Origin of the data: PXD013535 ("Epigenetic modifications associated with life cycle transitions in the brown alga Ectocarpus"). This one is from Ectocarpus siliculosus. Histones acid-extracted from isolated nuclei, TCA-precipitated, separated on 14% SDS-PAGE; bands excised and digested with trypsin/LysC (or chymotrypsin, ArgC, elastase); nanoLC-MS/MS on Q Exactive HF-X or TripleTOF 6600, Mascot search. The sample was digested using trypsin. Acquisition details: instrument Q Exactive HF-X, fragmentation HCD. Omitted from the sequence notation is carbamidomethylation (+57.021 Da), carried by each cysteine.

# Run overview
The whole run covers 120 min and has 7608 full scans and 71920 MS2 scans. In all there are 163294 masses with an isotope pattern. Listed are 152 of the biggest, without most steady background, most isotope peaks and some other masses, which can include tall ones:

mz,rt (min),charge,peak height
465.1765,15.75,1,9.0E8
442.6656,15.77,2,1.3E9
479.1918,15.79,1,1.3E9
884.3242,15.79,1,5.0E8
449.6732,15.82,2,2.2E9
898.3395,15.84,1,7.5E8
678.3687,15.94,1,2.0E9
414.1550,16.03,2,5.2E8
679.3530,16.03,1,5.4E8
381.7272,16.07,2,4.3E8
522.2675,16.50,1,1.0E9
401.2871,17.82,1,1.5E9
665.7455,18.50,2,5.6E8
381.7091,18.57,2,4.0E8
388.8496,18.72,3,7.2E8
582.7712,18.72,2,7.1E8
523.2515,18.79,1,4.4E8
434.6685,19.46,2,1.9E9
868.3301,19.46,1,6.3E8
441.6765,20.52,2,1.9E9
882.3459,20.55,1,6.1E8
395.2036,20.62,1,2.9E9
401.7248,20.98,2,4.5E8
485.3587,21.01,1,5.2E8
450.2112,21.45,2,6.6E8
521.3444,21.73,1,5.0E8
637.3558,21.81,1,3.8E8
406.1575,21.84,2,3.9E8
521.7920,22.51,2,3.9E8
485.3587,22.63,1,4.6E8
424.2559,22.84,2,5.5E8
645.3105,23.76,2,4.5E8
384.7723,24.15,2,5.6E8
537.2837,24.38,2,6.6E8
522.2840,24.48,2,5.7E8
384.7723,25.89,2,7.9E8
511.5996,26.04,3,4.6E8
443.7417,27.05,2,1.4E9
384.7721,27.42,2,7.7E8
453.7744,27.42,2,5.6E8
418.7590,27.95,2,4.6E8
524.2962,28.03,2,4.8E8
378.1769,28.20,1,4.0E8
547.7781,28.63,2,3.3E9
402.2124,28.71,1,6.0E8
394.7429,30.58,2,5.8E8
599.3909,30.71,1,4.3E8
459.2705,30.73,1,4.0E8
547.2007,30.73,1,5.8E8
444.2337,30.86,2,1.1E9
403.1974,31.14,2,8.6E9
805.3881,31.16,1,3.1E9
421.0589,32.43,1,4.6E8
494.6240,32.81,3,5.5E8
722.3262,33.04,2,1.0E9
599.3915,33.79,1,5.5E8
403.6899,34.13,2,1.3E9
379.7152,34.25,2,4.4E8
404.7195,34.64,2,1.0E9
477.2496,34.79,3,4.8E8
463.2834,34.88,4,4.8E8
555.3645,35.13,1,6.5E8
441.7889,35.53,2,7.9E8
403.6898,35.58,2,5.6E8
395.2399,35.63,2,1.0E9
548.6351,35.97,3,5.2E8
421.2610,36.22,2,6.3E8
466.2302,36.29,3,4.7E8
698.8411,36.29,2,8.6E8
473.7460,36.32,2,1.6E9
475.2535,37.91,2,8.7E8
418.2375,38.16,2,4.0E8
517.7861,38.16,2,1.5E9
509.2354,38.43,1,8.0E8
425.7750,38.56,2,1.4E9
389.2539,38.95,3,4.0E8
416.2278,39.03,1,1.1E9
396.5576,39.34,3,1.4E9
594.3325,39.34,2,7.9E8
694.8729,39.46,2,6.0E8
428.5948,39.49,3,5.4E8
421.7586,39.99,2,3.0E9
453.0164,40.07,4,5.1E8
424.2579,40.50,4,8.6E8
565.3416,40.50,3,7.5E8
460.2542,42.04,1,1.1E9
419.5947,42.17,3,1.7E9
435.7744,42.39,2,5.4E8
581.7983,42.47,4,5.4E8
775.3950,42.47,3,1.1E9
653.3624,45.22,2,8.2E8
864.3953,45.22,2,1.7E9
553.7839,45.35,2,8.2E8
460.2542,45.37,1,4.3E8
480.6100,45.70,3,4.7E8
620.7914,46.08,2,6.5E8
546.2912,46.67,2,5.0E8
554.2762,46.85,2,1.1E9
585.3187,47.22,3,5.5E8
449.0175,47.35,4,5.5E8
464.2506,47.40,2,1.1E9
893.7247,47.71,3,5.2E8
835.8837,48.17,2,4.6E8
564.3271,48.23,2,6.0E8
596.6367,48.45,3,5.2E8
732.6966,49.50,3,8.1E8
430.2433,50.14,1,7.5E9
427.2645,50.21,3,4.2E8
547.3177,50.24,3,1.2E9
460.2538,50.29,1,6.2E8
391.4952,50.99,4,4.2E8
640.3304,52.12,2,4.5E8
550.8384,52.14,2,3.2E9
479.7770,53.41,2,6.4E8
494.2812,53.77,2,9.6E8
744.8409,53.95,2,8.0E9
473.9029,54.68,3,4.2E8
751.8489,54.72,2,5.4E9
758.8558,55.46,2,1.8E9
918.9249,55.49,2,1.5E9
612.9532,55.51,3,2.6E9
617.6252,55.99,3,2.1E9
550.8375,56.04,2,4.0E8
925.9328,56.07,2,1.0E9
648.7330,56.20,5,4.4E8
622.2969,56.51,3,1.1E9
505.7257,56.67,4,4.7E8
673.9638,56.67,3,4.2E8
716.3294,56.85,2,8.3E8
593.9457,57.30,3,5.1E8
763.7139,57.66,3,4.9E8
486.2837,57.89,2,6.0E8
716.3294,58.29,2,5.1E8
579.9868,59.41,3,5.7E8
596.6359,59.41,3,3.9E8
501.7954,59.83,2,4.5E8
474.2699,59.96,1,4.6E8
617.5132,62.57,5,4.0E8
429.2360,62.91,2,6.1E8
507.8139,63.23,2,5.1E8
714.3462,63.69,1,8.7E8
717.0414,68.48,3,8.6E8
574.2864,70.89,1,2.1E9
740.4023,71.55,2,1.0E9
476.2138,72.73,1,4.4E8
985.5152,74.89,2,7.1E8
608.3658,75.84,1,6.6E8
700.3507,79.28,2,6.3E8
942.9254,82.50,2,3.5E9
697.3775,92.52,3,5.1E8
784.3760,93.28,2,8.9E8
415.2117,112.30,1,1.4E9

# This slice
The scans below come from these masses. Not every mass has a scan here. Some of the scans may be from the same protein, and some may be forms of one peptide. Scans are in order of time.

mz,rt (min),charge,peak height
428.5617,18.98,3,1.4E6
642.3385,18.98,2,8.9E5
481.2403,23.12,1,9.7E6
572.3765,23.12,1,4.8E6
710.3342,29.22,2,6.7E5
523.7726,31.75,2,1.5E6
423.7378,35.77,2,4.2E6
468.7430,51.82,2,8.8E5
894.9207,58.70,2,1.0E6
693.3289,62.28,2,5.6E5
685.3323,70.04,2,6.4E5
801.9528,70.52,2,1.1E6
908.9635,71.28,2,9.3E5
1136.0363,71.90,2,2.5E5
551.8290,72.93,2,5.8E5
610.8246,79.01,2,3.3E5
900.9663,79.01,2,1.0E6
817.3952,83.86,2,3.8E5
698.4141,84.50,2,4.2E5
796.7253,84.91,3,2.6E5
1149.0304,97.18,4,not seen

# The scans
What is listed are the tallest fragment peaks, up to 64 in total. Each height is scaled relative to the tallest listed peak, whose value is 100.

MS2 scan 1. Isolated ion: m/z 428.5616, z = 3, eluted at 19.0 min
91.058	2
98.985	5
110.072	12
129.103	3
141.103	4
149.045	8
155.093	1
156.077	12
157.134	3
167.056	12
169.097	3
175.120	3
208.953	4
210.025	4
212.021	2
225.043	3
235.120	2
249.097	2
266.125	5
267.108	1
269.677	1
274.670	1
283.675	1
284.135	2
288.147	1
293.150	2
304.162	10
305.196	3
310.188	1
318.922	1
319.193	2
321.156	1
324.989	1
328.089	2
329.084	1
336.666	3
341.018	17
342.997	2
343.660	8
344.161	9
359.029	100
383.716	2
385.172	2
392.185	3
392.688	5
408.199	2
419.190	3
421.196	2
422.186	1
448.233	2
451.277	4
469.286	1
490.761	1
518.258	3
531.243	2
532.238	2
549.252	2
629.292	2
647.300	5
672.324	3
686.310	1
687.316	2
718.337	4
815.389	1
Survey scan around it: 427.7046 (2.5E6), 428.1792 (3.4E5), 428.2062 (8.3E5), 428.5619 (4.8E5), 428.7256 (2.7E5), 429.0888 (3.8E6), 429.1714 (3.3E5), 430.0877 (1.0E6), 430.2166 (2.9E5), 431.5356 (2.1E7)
Peak assignments: 175.120 is y1, 304.162 is y2, 419.190 is y3, 518.258 is y4, 647.300 is y5, 718.337 is y6, 815.389 is y7, 408.199 is y7^2, 469.286 is b4, 283.675 is b5^2, 319.193 is b6^2, 383.716 is b7^2, 490.761 is b9^2, 629.292 is y5-H2O, 451.277 is b4-H2O, 274.670 is b5-H2O^2, 310.188 is b6-H2O^2
Hits:
1. RKPSPAEVDER (prob. 90%)
From: TIC 20 related, plastid import (TIC, D8LTM8)

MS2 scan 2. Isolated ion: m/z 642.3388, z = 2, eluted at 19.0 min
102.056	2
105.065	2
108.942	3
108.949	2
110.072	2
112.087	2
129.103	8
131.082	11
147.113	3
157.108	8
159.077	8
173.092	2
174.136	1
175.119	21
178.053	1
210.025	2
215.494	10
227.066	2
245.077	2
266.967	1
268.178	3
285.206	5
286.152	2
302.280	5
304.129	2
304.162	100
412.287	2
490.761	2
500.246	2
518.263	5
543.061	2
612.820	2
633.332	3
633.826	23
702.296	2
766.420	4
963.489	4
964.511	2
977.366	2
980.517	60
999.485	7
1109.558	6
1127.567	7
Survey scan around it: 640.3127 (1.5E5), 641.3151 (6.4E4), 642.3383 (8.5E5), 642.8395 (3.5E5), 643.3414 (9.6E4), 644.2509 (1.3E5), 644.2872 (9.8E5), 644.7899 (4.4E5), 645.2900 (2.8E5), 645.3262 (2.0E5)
Same neutral mass as scan 1, at another charge and at about the same time. Recurring here: scan 1's b9^2, y1, y2 and y4.
Peak assignments: 175.119 is y1, 304.162 is y2, 518.263 is y4, 999.485 is y9, 500.246 is y9^2, 1127.567 is y10, 285.206 is b2, 766.420 is b7, 980.517 is b9, 490.761 is b9^2, 1109.558 is b10, 157.108 is y1-H2O, 286.152 is y2-H2O, 268.178 is b2-NH3, 963.489 is b9-NH3, 633.332 is precursor-H2O^2, 633.826 is precursor-NH3^2, 227.066 is int DE-H2O, 245.077 is int DE, 102.056 is immonium E, 112.087 is immonium R-NH3
Hits:
1. RKPSPAEVDER (prob. 95%)
From: TIC 20 related, plastid import (TIC, D8LTM8)

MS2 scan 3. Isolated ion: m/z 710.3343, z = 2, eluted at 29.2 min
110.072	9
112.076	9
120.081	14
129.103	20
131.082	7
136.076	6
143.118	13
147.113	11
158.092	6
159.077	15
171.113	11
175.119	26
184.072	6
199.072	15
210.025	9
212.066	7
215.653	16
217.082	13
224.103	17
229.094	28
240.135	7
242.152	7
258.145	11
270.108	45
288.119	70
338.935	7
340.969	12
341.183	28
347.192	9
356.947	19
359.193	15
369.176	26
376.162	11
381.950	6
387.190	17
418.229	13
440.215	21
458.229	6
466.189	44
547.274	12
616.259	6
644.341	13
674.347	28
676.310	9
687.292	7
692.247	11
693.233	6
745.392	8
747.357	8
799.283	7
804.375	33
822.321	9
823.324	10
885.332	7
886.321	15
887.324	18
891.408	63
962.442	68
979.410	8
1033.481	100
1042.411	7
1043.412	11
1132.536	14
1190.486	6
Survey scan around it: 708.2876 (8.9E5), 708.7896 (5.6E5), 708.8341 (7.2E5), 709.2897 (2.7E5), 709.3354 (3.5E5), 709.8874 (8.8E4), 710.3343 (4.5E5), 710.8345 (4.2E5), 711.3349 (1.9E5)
Peak assignments: 147.113 is y1, 347.192 is y3, 418.229 is y4, 547.274 is y5, 676.310 is y6, 747.357 is y7, 804.375 is y8, 891.408 is y9, 962.442 is y10, 1033.481 is y11, 1132.536 is y12, 217.082 is b2, 288.119 is b3, 387.190 is b4, 458.229 is b5, 129.103 is y1-H2O, 258.145 is y2-H2O, 199.072 is b2-H2O, 270.108 is b3-H2O, 369.176 is b4-H2O, 440.215 is b5-H2O, 359.193 is a4, 131.082 is int SA-CO, 143.118 is int AV-CO, 159.077 is int SA, 171.113 is int AV, 242.152 is int AVA
Hits:
1. ESAVAASGAEEAAEK (prob. 99%)
From: TIC 20 related, plastid import (TIC, D8LTM8)

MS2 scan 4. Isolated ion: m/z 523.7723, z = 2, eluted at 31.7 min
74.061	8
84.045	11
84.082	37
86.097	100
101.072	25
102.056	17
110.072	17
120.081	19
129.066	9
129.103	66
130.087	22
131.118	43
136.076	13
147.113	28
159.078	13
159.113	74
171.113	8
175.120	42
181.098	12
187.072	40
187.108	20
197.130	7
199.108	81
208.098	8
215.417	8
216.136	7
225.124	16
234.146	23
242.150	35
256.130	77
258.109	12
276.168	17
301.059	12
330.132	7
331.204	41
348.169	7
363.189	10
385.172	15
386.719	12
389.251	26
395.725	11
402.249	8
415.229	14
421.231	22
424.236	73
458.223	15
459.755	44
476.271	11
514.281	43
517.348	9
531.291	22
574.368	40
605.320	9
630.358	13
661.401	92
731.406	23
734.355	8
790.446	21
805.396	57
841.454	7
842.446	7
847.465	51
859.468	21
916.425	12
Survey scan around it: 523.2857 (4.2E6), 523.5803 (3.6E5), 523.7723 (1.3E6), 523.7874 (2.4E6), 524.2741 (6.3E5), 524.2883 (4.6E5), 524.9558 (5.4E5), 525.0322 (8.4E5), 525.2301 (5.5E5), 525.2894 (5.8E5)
Peak assignments: 147.113 is y1, 234.146 is y2, 363.189 is y3, 476.271 is y4, 605.320 is y5, 734.355 is y6, 805.396 is y7, 242.150 is b2, 129.103 is y1-H2O, 130.087 is y1-NH3, 216.136 is y2-H2O, 916.425 is y8-NH3, 458.223 is y8-H2O^2, 225.124 is b2-NH3, 330.132 is int AEE, 84.045 is immonium E-H2O, 84.082 is immonium K-NH3, 86.097 is immonium L/I, 101.072 is immonium Q, 102.056 is immonium E
Hits:
1. LQAEELESK (prob. 99%)
From: TIC 20 related, plastid import (TIC, D8LTM8)
Likely also present: SVQTVENIR, 2+, precursor 523.29. Ions: 175.120 is y1, 187.108 is b2, 402.249 is y3, 531.291 is y4, 630.358 is y5, 731.406 is y6, 859.468 is y7

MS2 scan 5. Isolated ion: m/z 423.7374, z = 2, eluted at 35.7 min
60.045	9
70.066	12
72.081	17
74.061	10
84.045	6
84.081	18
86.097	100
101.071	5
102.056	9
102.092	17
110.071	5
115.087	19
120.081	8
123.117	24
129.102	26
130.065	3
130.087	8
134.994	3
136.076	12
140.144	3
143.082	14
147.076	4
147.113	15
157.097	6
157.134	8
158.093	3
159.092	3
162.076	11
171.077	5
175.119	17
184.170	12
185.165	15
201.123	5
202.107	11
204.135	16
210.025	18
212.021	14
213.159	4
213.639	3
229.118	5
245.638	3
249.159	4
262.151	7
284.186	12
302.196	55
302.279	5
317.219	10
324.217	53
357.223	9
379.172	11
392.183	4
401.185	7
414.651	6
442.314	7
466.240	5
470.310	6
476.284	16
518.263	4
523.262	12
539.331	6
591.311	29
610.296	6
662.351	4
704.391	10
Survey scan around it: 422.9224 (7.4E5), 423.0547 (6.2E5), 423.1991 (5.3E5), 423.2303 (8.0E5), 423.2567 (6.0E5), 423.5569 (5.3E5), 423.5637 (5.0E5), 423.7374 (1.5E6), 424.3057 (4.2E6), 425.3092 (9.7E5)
Peak assignments: 175.119 is y1, 476.284 is y4, 591.311 is y5, 704.391 is y6, 143.082 is b2, 158.093 is y1-NH3, 115.087 is a2, 60.045 is immonium S, 74.061 is immonium T, 86.097 is immonium L/I
Hits:
1. AAIDSLTR (prob. 98%)
From: 2,4-dienoyl-CoA reductase [(3E)-enoyl-CoA-producing] (DECR, D8LGG4)

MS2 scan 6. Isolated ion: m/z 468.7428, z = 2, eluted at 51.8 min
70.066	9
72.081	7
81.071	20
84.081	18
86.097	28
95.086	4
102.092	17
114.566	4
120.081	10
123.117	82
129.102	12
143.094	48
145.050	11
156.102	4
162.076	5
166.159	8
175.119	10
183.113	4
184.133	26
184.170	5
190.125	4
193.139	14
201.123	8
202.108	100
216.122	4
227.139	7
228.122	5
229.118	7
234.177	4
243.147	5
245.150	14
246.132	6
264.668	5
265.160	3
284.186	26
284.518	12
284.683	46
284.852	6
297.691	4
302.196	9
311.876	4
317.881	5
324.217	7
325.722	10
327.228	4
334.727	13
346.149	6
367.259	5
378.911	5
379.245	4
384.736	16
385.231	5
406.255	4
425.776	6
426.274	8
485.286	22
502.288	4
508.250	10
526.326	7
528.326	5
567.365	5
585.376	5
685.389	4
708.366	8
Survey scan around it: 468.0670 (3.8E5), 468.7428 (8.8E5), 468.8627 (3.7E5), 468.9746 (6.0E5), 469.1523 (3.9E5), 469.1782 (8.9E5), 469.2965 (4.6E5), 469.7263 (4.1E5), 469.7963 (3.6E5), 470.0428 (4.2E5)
Peak assignments: 175.119 is y1, 508.250 is y4, 708.366 is y6, 229.118 is b2, 201.123 is a2, 86.097 is immonium L/I, 120.081 is immonium F
Hits:
1. LDSLFADR (prob. 90%)
From: TIC 20 related, plastid import (TIC, D8LTM8)

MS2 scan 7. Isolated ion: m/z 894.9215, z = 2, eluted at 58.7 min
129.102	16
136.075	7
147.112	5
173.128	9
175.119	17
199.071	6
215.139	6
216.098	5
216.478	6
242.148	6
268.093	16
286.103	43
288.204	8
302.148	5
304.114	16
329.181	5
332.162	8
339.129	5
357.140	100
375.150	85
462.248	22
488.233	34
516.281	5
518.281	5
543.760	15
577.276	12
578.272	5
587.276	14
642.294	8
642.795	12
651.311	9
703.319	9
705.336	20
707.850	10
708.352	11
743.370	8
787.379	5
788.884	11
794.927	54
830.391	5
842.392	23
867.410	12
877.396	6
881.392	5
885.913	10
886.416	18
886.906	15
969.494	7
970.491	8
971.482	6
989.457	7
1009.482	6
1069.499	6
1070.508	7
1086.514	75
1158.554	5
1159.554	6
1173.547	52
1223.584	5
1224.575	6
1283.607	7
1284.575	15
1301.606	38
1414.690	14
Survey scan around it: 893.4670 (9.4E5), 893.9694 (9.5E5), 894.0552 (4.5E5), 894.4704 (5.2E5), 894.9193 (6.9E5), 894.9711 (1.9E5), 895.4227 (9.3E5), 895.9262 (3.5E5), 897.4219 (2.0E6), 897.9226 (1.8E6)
Peak assignments: 462.248 is y3, 577.276 is y4, 705.336 is y5, 842.392 is y6, 989.457 is y7, 1086.514 is y8, 543.760 is y8^2, 1173.547 is y9, 587.276 is y9^2, 1301.606 is y10, 651.311 is y10^2, 1414.690 is y11, 707.850 is y11^2, 743.370 is y12^2, 830.391 is y14^2, 304.114 is b3, 375.150 is b4, 488.233 is b5, 703.319 is b7, 578.272 is y9-H2O^2, 1284.575 is y10-NH3, 642.294 is y10-H2O^2, 642.795 is y10-NH3^2, 199.071 is b2-H2O, 286.103 is b3-H2O, 357.140 is b4-H2O, 885.913 is precursor-H2O^2, 216.098 is int QS, 242.148 is int IQ, 329.181 is int IQS, 332.162 is int SPF, 708.352 is y11^2 iso1, 886.416 is precursor-H2O^2 iso1
Hits:
1. [+42.0106]-SSSAIQSPFHQDCLR[+14.0157] (prob. 90%)
2. [+42.0106]-SSSAIQSPFHQD[+14.0157]CLR (prob. 5%)
Positional isomers that this scan does not fully resolve.
From: 2,4-dienoyl-CoA reductase [(3E)-enoyl-CoA-producing] (DECR, D8LGG4)

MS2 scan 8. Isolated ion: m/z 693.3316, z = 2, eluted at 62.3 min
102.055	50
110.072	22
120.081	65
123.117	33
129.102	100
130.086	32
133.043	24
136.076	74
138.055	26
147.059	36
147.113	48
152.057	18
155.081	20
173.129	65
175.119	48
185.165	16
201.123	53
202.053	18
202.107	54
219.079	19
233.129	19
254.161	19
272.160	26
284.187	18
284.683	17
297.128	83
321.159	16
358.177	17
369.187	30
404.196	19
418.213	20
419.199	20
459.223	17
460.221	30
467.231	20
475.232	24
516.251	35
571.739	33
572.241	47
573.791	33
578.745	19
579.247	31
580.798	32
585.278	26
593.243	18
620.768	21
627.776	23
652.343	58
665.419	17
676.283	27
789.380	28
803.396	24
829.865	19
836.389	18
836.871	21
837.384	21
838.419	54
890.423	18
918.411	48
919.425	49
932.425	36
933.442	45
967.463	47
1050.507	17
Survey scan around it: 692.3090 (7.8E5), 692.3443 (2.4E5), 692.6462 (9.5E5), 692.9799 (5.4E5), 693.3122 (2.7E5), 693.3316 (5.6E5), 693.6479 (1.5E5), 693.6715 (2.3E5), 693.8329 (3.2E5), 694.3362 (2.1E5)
Peak assignments: 175.119 is y1, 652.343 is y6, 838.419 is y7, 967.463 is y8, 201.123 is b2, 272.160 is b3, 419.199 is b4, 475.232 is y8-H2O^2, 1050.507 is y9-CH4SO, 173.129 is a2, 102.055 is immonium E, 136.076 is immonium Y
Hits:
1. SLAM[+15.9949]EWGSYGIR (prob. 99%)
From: 2,4-dienoyl-CoA reductase [(3E)-enoyl-CoA-producing] (DECR, D8LGG4)

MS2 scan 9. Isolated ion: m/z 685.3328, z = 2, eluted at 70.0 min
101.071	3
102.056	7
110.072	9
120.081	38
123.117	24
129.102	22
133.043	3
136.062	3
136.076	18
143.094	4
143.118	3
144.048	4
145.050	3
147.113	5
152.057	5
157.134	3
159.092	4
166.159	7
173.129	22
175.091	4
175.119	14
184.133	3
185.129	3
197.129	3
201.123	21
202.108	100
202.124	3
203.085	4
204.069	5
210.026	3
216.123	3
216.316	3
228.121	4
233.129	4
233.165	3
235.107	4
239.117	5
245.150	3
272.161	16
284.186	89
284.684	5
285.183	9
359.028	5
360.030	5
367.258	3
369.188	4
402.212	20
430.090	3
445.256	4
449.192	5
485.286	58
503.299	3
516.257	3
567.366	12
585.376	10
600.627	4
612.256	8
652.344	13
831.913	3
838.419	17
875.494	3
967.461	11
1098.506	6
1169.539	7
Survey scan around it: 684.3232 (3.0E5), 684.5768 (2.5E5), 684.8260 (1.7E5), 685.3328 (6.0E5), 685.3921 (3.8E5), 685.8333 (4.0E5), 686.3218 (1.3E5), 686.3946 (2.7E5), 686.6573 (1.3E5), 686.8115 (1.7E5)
Compared with scan 8, this peptide measures about 16.00 Da lighter. Recurring here: scan 8's b2, b3, y1, y6, y7 and y8.
Peak assignments: 175.119 is y1, 652.344 is y6, 838.419 is y7, 967.461 is y8, 1098.506 is y9, 1169.539 is y10, 201.123 is b2, 272.161 is b3, 173.129 is a2, 102.056 is immonium E, 136.076 is immonium Y, 159.092 is immonium W
Hits:
1. SLAMEWGSYGIR (prob. 99%)
From: 2,4-dienoyl-CoA reductase [(3E)-enoyl-CoA-producing] (DECR, D8LGG4)

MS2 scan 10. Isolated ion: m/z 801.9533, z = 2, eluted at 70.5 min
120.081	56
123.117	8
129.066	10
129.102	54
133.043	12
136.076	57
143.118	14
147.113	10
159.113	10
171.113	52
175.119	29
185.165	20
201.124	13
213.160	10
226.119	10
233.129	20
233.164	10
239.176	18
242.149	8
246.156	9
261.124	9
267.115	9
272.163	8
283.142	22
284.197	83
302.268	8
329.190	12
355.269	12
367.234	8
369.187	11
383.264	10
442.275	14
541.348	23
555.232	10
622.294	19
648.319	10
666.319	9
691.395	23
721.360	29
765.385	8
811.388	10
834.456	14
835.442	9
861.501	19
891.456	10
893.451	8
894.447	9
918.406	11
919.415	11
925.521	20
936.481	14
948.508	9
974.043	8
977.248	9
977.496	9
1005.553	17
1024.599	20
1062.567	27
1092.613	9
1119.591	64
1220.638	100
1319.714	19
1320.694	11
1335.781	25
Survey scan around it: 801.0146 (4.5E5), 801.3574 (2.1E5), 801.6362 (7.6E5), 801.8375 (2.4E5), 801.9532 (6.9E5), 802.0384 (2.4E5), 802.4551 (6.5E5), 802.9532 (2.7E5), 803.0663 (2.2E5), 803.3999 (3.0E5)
Peak assignments: 175.119 is y1, 246.156 is y2, 691.395 is y6, 861.501 is y8, 1005.553 is y10, 1062.567 is y11, 1119.591 is y12, 1220.638 is y13, 1319.714 is y14, 171.113 is b2, 284.197 is b3, 383.264 is b4, 143.118 is a2, 355.269 is a4, 185.165 is int LV-CO, 201.124 is int VT, 213.160 is int LV, 242.149 is int QI, 120.081 is immonium F
Hits:
1. VALVTGGGSGIGFQIAR (prob. 99%)
From: 2,4-dienoyl-CoA reductase [(3E)-enoyl-CoA-producing] (DECR, D8LGG4)

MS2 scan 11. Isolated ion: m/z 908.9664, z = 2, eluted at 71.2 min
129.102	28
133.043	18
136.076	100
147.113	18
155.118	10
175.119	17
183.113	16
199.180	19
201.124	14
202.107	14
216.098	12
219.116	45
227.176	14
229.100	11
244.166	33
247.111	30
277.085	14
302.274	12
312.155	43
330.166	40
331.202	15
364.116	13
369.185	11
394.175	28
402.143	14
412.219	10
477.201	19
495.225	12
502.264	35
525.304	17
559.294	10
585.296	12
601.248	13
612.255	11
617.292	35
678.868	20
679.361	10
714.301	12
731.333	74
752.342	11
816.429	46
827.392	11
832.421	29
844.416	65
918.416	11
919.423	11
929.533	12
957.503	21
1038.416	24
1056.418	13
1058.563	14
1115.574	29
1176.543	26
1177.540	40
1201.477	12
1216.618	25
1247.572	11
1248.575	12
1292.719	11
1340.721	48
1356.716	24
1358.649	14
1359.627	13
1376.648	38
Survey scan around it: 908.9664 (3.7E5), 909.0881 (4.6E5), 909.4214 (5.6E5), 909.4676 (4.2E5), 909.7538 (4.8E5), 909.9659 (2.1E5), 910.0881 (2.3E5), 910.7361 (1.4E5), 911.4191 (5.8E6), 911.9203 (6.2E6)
Peak assignments: 147.113 is y1, 816.429 is y7, 1340.721 is y13, 201.124 is b2, 330.166 is b3, 477.201 is b4, 129.102 is y1-H2O, 183.113 is b2-H2O, 312.155 is b3-H2O
Hits:
1. ISEM[+15.9949]PGGSLLPMELAQK (prob. 85%)
2. none of these (prob. 15%)
From: TIC 20 related, plastid import (TIC, D8LTM8)

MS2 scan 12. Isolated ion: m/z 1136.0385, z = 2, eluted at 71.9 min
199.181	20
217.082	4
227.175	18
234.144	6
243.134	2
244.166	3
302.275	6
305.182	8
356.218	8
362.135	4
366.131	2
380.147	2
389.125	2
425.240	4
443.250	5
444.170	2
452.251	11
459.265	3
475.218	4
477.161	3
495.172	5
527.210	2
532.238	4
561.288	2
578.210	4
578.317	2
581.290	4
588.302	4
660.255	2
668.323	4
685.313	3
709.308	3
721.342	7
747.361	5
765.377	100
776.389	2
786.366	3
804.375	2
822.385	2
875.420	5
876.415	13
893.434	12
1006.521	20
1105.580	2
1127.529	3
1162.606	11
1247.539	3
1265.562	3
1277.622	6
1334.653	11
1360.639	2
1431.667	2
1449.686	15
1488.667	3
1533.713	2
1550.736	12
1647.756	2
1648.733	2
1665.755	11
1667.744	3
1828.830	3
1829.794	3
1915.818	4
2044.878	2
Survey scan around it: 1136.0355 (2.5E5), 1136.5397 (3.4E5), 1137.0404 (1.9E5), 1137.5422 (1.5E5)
Peak assignments: 234.144 is y2, 305.182 is y3, 452.251 is y4, 581.290 is y5, 668.323 is y6, 765.377 is y7, 893.434 is y8, 1006.521 is y9, 1105.580 is y10, 1162.606 is y11, 1277.622 is y12, 1334.653 is y13, 1449.686 is y14, 1550.736 is y15, 1665.755 is y16, 1828.830 is y17, 2044.878 is y19, 227.175 is b2, 356.218 is b3, 443.250 is b4, 721.342 is b6, 822.385 is b7, 1265.562 is b12, 747.361 is y7-H2O, 875.420 is y8-H2O, 876.415 is y8-NH3, 1431.667 is y14-H2O, 1533.713 is y15-NH3, 1647.756 is y16-H2O, 1648.733 is y16-NH3, 425.240 is b4-H2O, 588.302 is b5-H2O, 804.375 is b7-H2O, 1247.539 is b12-H2O, 1360.639 is b13-H2O, 1488.667 is b14-H2O, 199.181 is a2, 1127.529 is precursor-NH3^2, 217.082 is int ES, 243.134 is int IE, 362.135 is int ESY-H2O, 366.131 is int SYD, 380.147 is int ESY, 495.172 is int ESYD, 532.238 is int PSEFA
Hits:
1. LIESYDTN[+0.9840]GDGVLQPSEFASK (prob. 99%)
From: TIC 20 related, plastid import (TIC, D8LTM8)

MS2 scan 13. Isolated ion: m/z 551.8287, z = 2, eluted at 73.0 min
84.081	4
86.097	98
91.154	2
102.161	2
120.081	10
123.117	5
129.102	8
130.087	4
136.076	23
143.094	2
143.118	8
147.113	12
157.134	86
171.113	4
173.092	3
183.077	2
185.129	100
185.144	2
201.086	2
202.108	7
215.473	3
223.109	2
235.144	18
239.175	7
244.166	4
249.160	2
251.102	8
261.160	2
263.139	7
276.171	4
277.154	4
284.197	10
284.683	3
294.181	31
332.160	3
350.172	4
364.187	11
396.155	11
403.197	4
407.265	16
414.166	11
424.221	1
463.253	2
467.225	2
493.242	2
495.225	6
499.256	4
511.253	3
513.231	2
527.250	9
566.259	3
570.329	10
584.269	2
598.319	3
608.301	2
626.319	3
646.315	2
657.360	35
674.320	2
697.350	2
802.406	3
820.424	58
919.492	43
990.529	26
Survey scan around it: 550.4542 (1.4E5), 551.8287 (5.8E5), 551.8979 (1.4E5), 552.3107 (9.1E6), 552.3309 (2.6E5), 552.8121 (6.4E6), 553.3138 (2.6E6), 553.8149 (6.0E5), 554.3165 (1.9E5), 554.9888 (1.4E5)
Peak assignments: none
Hits: unassigned
Several fragments fit a peptide of similar m/z: LAVYSYLFK, 2+, precursor 552.31. Ions: 147.113 is y1, 185.129 is b2, 284.197 is b3, 294.181 is y2, 407.265 is y3, 570.329 is y4, 657.360 is y5, 820.424 is y6, 919.492 is y7, 990.529 is y8

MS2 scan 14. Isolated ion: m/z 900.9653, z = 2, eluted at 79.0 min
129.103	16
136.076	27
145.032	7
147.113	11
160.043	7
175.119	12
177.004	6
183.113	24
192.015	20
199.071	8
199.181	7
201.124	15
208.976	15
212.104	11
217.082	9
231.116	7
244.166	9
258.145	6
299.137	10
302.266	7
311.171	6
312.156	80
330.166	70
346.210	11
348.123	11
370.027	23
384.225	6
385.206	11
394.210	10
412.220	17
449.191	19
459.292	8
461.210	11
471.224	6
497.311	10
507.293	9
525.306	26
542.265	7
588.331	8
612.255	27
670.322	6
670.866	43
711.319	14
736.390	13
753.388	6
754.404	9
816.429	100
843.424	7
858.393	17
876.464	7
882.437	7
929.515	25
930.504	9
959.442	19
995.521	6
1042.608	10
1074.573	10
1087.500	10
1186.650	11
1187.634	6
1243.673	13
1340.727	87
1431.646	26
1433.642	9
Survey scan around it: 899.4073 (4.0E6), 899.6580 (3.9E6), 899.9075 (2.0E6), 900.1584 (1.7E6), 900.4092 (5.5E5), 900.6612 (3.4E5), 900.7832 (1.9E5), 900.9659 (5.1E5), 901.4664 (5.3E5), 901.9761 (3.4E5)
Relative to scan 11, this peptide measures about 16.00 Da lighter. Shared peaks include scan 11's b2, b3, y1, y7 and y13. Shifted by that mass: scan 11's b4 to 461.210.
Peak assignments: 147.113 is y1, 346.210 is y3, 459.292 is y4, 588.331 is y5, 816.429 is y7, 929.515 is y8, 1042.608 is y9, 1186.650 is y11, 1243.673 is y12, 1340.727 is y13, 670.866 is y13^2, 736.390 is y14^2, 201.124 is b2, 330.166 is b3, 461.210 is b4, 129.103 is y1-H2O, 258.145 is y2-NH3, 183.113 is b2-H2O, 312.156 is b3-H2O, 199.071 is int SE-H2O, 212.104 is int PGG, 217.082 is int SE, 299.137 is int PGGS, 348.123 is int SEM, 412.220 is int PGGSL, 525.306 is int PGGSLL, 542.265 is int PMELA, 670.322 is int PMELAQ
Hits:
1. ISEMPGGSLLPMELAQK (prob. 99%)
From: TIC 20 related, plastid import (TIC, D8LTM8)

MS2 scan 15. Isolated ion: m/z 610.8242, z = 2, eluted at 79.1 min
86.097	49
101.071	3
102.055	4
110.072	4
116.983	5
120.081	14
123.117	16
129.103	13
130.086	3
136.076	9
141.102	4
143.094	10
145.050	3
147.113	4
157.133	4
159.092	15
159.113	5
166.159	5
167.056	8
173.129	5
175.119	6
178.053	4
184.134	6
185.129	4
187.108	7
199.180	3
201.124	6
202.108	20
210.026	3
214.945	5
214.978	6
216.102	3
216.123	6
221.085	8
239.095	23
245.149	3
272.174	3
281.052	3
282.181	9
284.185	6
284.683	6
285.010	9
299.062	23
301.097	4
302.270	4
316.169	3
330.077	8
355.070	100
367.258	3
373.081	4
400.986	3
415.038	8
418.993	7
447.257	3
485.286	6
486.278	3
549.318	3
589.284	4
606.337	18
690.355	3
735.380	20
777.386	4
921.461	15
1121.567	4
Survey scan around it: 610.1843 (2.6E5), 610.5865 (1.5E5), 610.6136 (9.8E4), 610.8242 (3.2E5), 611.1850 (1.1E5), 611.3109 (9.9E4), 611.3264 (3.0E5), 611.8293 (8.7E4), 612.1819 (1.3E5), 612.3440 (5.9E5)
Peak assignments: 175.119 is y1, 549.318 is y5, 606.337 is y6, 735.380 is y7, 921.461 is y8, 1121.567 is y10, 187.108 is b2, 486.278 is b4, 282.181 is b3-H2O, 159.113 is a2, 86.097 is immonium L/I, 102.055 is immonium E, 120.081 is immonium F, 159.092 is immonium W
Hits:
1. VSLWEGGLFGR (prob. 99%)
From: BEACH domain-containing protein (Esi_0201_0047, D8LI41)

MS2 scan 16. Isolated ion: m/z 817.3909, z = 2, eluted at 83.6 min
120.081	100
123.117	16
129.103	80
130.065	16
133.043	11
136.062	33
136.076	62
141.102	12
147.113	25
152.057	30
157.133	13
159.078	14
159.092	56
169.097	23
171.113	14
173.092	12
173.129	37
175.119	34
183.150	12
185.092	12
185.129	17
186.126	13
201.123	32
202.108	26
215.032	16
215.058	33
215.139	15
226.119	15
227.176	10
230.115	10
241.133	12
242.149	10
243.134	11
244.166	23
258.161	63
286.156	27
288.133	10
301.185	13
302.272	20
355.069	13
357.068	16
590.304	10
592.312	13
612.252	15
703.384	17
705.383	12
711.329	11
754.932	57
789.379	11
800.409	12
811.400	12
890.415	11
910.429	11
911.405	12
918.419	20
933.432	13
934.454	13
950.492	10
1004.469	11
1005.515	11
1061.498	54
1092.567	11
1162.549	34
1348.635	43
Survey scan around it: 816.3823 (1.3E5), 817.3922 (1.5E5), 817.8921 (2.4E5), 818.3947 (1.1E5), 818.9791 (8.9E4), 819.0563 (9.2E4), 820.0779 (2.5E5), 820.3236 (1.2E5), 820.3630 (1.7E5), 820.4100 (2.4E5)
Peak assignments: 175.119 is y1, 590.304 is y5, 703.384 is y6, 933.432 is y8, 1004.469 is y9, 1061.498 is y10, 1162.549 is y11, 1348.635 is y12, 286.156 is b2, 800.409 is y7-H2O, 258.161 is a2, 230.115 is int TGA, 159.092 is immonium W
Hits:
1. WVWTGADDLAWASR (prob. 99%)
From: BEACH domain-containing protein (Esi_0201_0047, D8LI41)

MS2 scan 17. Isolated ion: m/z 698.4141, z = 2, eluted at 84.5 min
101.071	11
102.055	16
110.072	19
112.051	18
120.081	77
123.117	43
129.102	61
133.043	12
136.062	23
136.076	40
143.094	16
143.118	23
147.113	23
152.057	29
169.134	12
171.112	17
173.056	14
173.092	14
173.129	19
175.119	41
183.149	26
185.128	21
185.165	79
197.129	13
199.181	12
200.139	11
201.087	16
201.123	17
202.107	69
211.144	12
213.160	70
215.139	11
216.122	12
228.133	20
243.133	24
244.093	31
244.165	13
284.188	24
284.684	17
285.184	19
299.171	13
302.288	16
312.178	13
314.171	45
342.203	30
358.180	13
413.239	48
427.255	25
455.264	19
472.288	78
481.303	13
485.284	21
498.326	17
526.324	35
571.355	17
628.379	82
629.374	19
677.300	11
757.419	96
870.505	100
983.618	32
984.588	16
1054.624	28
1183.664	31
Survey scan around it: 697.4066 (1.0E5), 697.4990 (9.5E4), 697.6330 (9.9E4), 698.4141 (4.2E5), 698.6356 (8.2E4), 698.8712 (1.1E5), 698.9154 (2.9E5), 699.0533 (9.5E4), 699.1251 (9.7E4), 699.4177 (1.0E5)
Peak assignments: 175.119 is y1, 472.288 is y4, 571.355 is y5, 628.379 is y6, 757.419 is y7, 870.505 is y8, 1054.624 is y10, 1183.664 is y11, 213.160 is b2, 342.203 is b3, 413.239 is b4, 526.324 is b5, 455.264 is y4-NH3, 185.165 is a2, 498.326 is a5, 169.134 is int VP-CO, 173.092 is int EA-CO, 173.129 is int SL-CO, 185.128 is int AL, 197.129 is int VP, 201.087 is int EA, 201.123 is int SL, 215.139 is int LE-CO, 243.133 is int LE, 314.171 is int LEA, 427.255 is int LEAL, 102.055 is immonium E
Hits:
1. VLEALLEGVPSLR (prob. 99%)
From: Peptidase M20 dimerisation domain-containing protein (Esi_0358_0007, D7FZ89)

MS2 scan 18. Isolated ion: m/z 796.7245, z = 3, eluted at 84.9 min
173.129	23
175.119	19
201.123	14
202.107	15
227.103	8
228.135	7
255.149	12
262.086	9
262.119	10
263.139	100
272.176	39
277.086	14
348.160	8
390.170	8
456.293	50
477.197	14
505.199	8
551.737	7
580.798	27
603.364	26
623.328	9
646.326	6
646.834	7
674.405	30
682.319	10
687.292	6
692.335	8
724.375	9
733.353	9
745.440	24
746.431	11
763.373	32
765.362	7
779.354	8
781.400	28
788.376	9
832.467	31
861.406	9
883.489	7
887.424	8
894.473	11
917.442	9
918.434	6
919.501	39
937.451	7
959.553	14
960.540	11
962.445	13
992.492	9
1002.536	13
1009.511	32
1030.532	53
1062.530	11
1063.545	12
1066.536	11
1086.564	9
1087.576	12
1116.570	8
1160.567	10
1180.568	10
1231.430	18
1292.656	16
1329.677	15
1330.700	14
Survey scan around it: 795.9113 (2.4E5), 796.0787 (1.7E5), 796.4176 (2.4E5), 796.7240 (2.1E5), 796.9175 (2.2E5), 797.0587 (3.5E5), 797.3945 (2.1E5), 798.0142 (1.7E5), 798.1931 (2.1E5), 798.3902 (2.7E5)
Peak assignments: 175.119 is y1, 456.293 is y4, 603.364 is y5, 674.405 is y6, 745.440 is y7, 832.467 is y8, 919.501 is y9, 1066.536 is y10, 1180.568 is y11, 201.123 is b2, 348.160 is b3, 477.197 is b4, 962.445 is b9, 1002.536 is y10-CH4SO, 887.424 is b8-H2O, 173.129 is a2, 390.170 is int M[+15.9949]EI, 505.199 is int M[+15.9949]EID
Hits:
1. TVM[+15.9949]EIDTVGVFNM[+15.9949]SSAAFPALR (prob. 99%)
From: 2,4-dienoyl-CoA reductase [(3E)-enoyl-CoA-producing] (DECR, D8LGG4)

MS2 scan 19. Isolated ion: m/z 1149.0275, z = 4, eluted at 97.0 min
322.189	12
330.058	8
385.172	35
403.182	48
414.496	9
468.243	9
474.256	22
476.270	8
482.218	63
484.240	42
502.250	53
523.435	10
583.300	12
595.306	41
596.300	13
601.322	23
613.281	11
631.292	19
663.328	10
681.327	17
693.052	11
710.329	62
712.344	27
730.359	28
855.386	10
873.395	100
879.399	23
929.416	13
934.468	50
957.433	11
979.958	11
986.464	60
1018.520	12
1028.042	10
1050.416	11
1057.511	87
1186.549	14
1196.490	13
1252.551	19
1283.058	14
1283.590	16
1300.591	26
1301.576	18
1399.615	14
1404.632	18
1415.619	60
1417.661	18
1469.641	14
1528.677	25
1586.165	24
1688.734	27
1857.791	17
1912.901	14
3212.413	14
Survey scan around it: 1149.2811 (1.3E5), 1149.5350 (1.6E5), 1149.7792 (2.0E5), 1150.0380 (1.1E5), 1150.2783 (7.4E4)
Peak assignments: none
Hits: no confident match

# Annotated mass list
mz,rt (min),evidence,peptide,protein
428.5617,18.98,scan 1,RKPSPAEVDER,TIC
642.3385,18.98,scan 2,RKPSPAEVDER,TIC
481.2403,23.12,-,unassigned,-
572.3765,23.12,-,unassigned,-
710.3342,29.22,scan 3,ESAVAASGAEEAAEK,TIC
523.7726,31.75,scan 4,LQAEELESK,TIC
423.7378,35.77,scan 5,AAIDSLTR,DECR
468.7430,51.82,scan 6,LDSLFADR,TIC
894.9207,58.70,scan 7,[+42.0106]-SSSAIQSPFHQDCLR[+14.0157] (site uncertain),DECR
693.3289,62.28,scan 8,SLAM[+15.9949]EWGSYGIR,DECR
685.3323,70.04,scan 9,SLAMEWGSYGIR,DECR
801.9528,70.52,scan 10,VALVTGGGSGIGFQIAR,DECR
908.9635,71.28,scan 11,ISEM[+15.9949]PGGSLLPMELAQK,TIC
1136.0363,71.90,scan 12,LIESYDTN[+0.9840]GDGVLQPSEFASK,TIC
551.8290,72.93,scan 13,unassigned,-
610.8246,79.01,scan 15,VSLWEGGLFGR,BEACH domain-containing protein (D8LI41)
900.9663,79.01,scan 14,ISEMPGGSLLPMELAQK,TIC
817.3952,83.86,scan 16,WVWTGADDLAWASR,BEACH domain-containing protein (D8LI41)
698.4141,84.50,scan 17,VLEALLEGVPSLR,Peptidase M20 dimerisation domain-containing protein (D7FZ89)
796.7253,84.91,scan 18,TVM[+15.9949]EIDTVGVFNM[+15.9949]SSAAFPALR,DECR
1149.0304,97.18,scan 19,unassigned,-

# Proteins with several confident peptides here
- Scans 1, 2, 3, 4, 6, 11, 12 and 14: 6 peptides of TIC 20 related, plastid import (TIC, D8LTM8). These scans cover residues 73-87, 100-108, 159-207 and 214-221 of its 437 residues.
- Scans 5, 7, 8, 9, 10 and 18: 5 peptides of 2,4-dienoyl-CoA reductase [(3E)-enoyl-CoA-producing] (DECR, D8LGG4). These scans cover residues 2-16, 19-35, 120-141 and 171-190 of its 291 residues.
- Scans 15 and 16: 2 peptides of BEACH domain-containing protein (Esi_0201_0047, D8LI41). These scans cover residues 161-174 and 187-197 of its 1371 residues.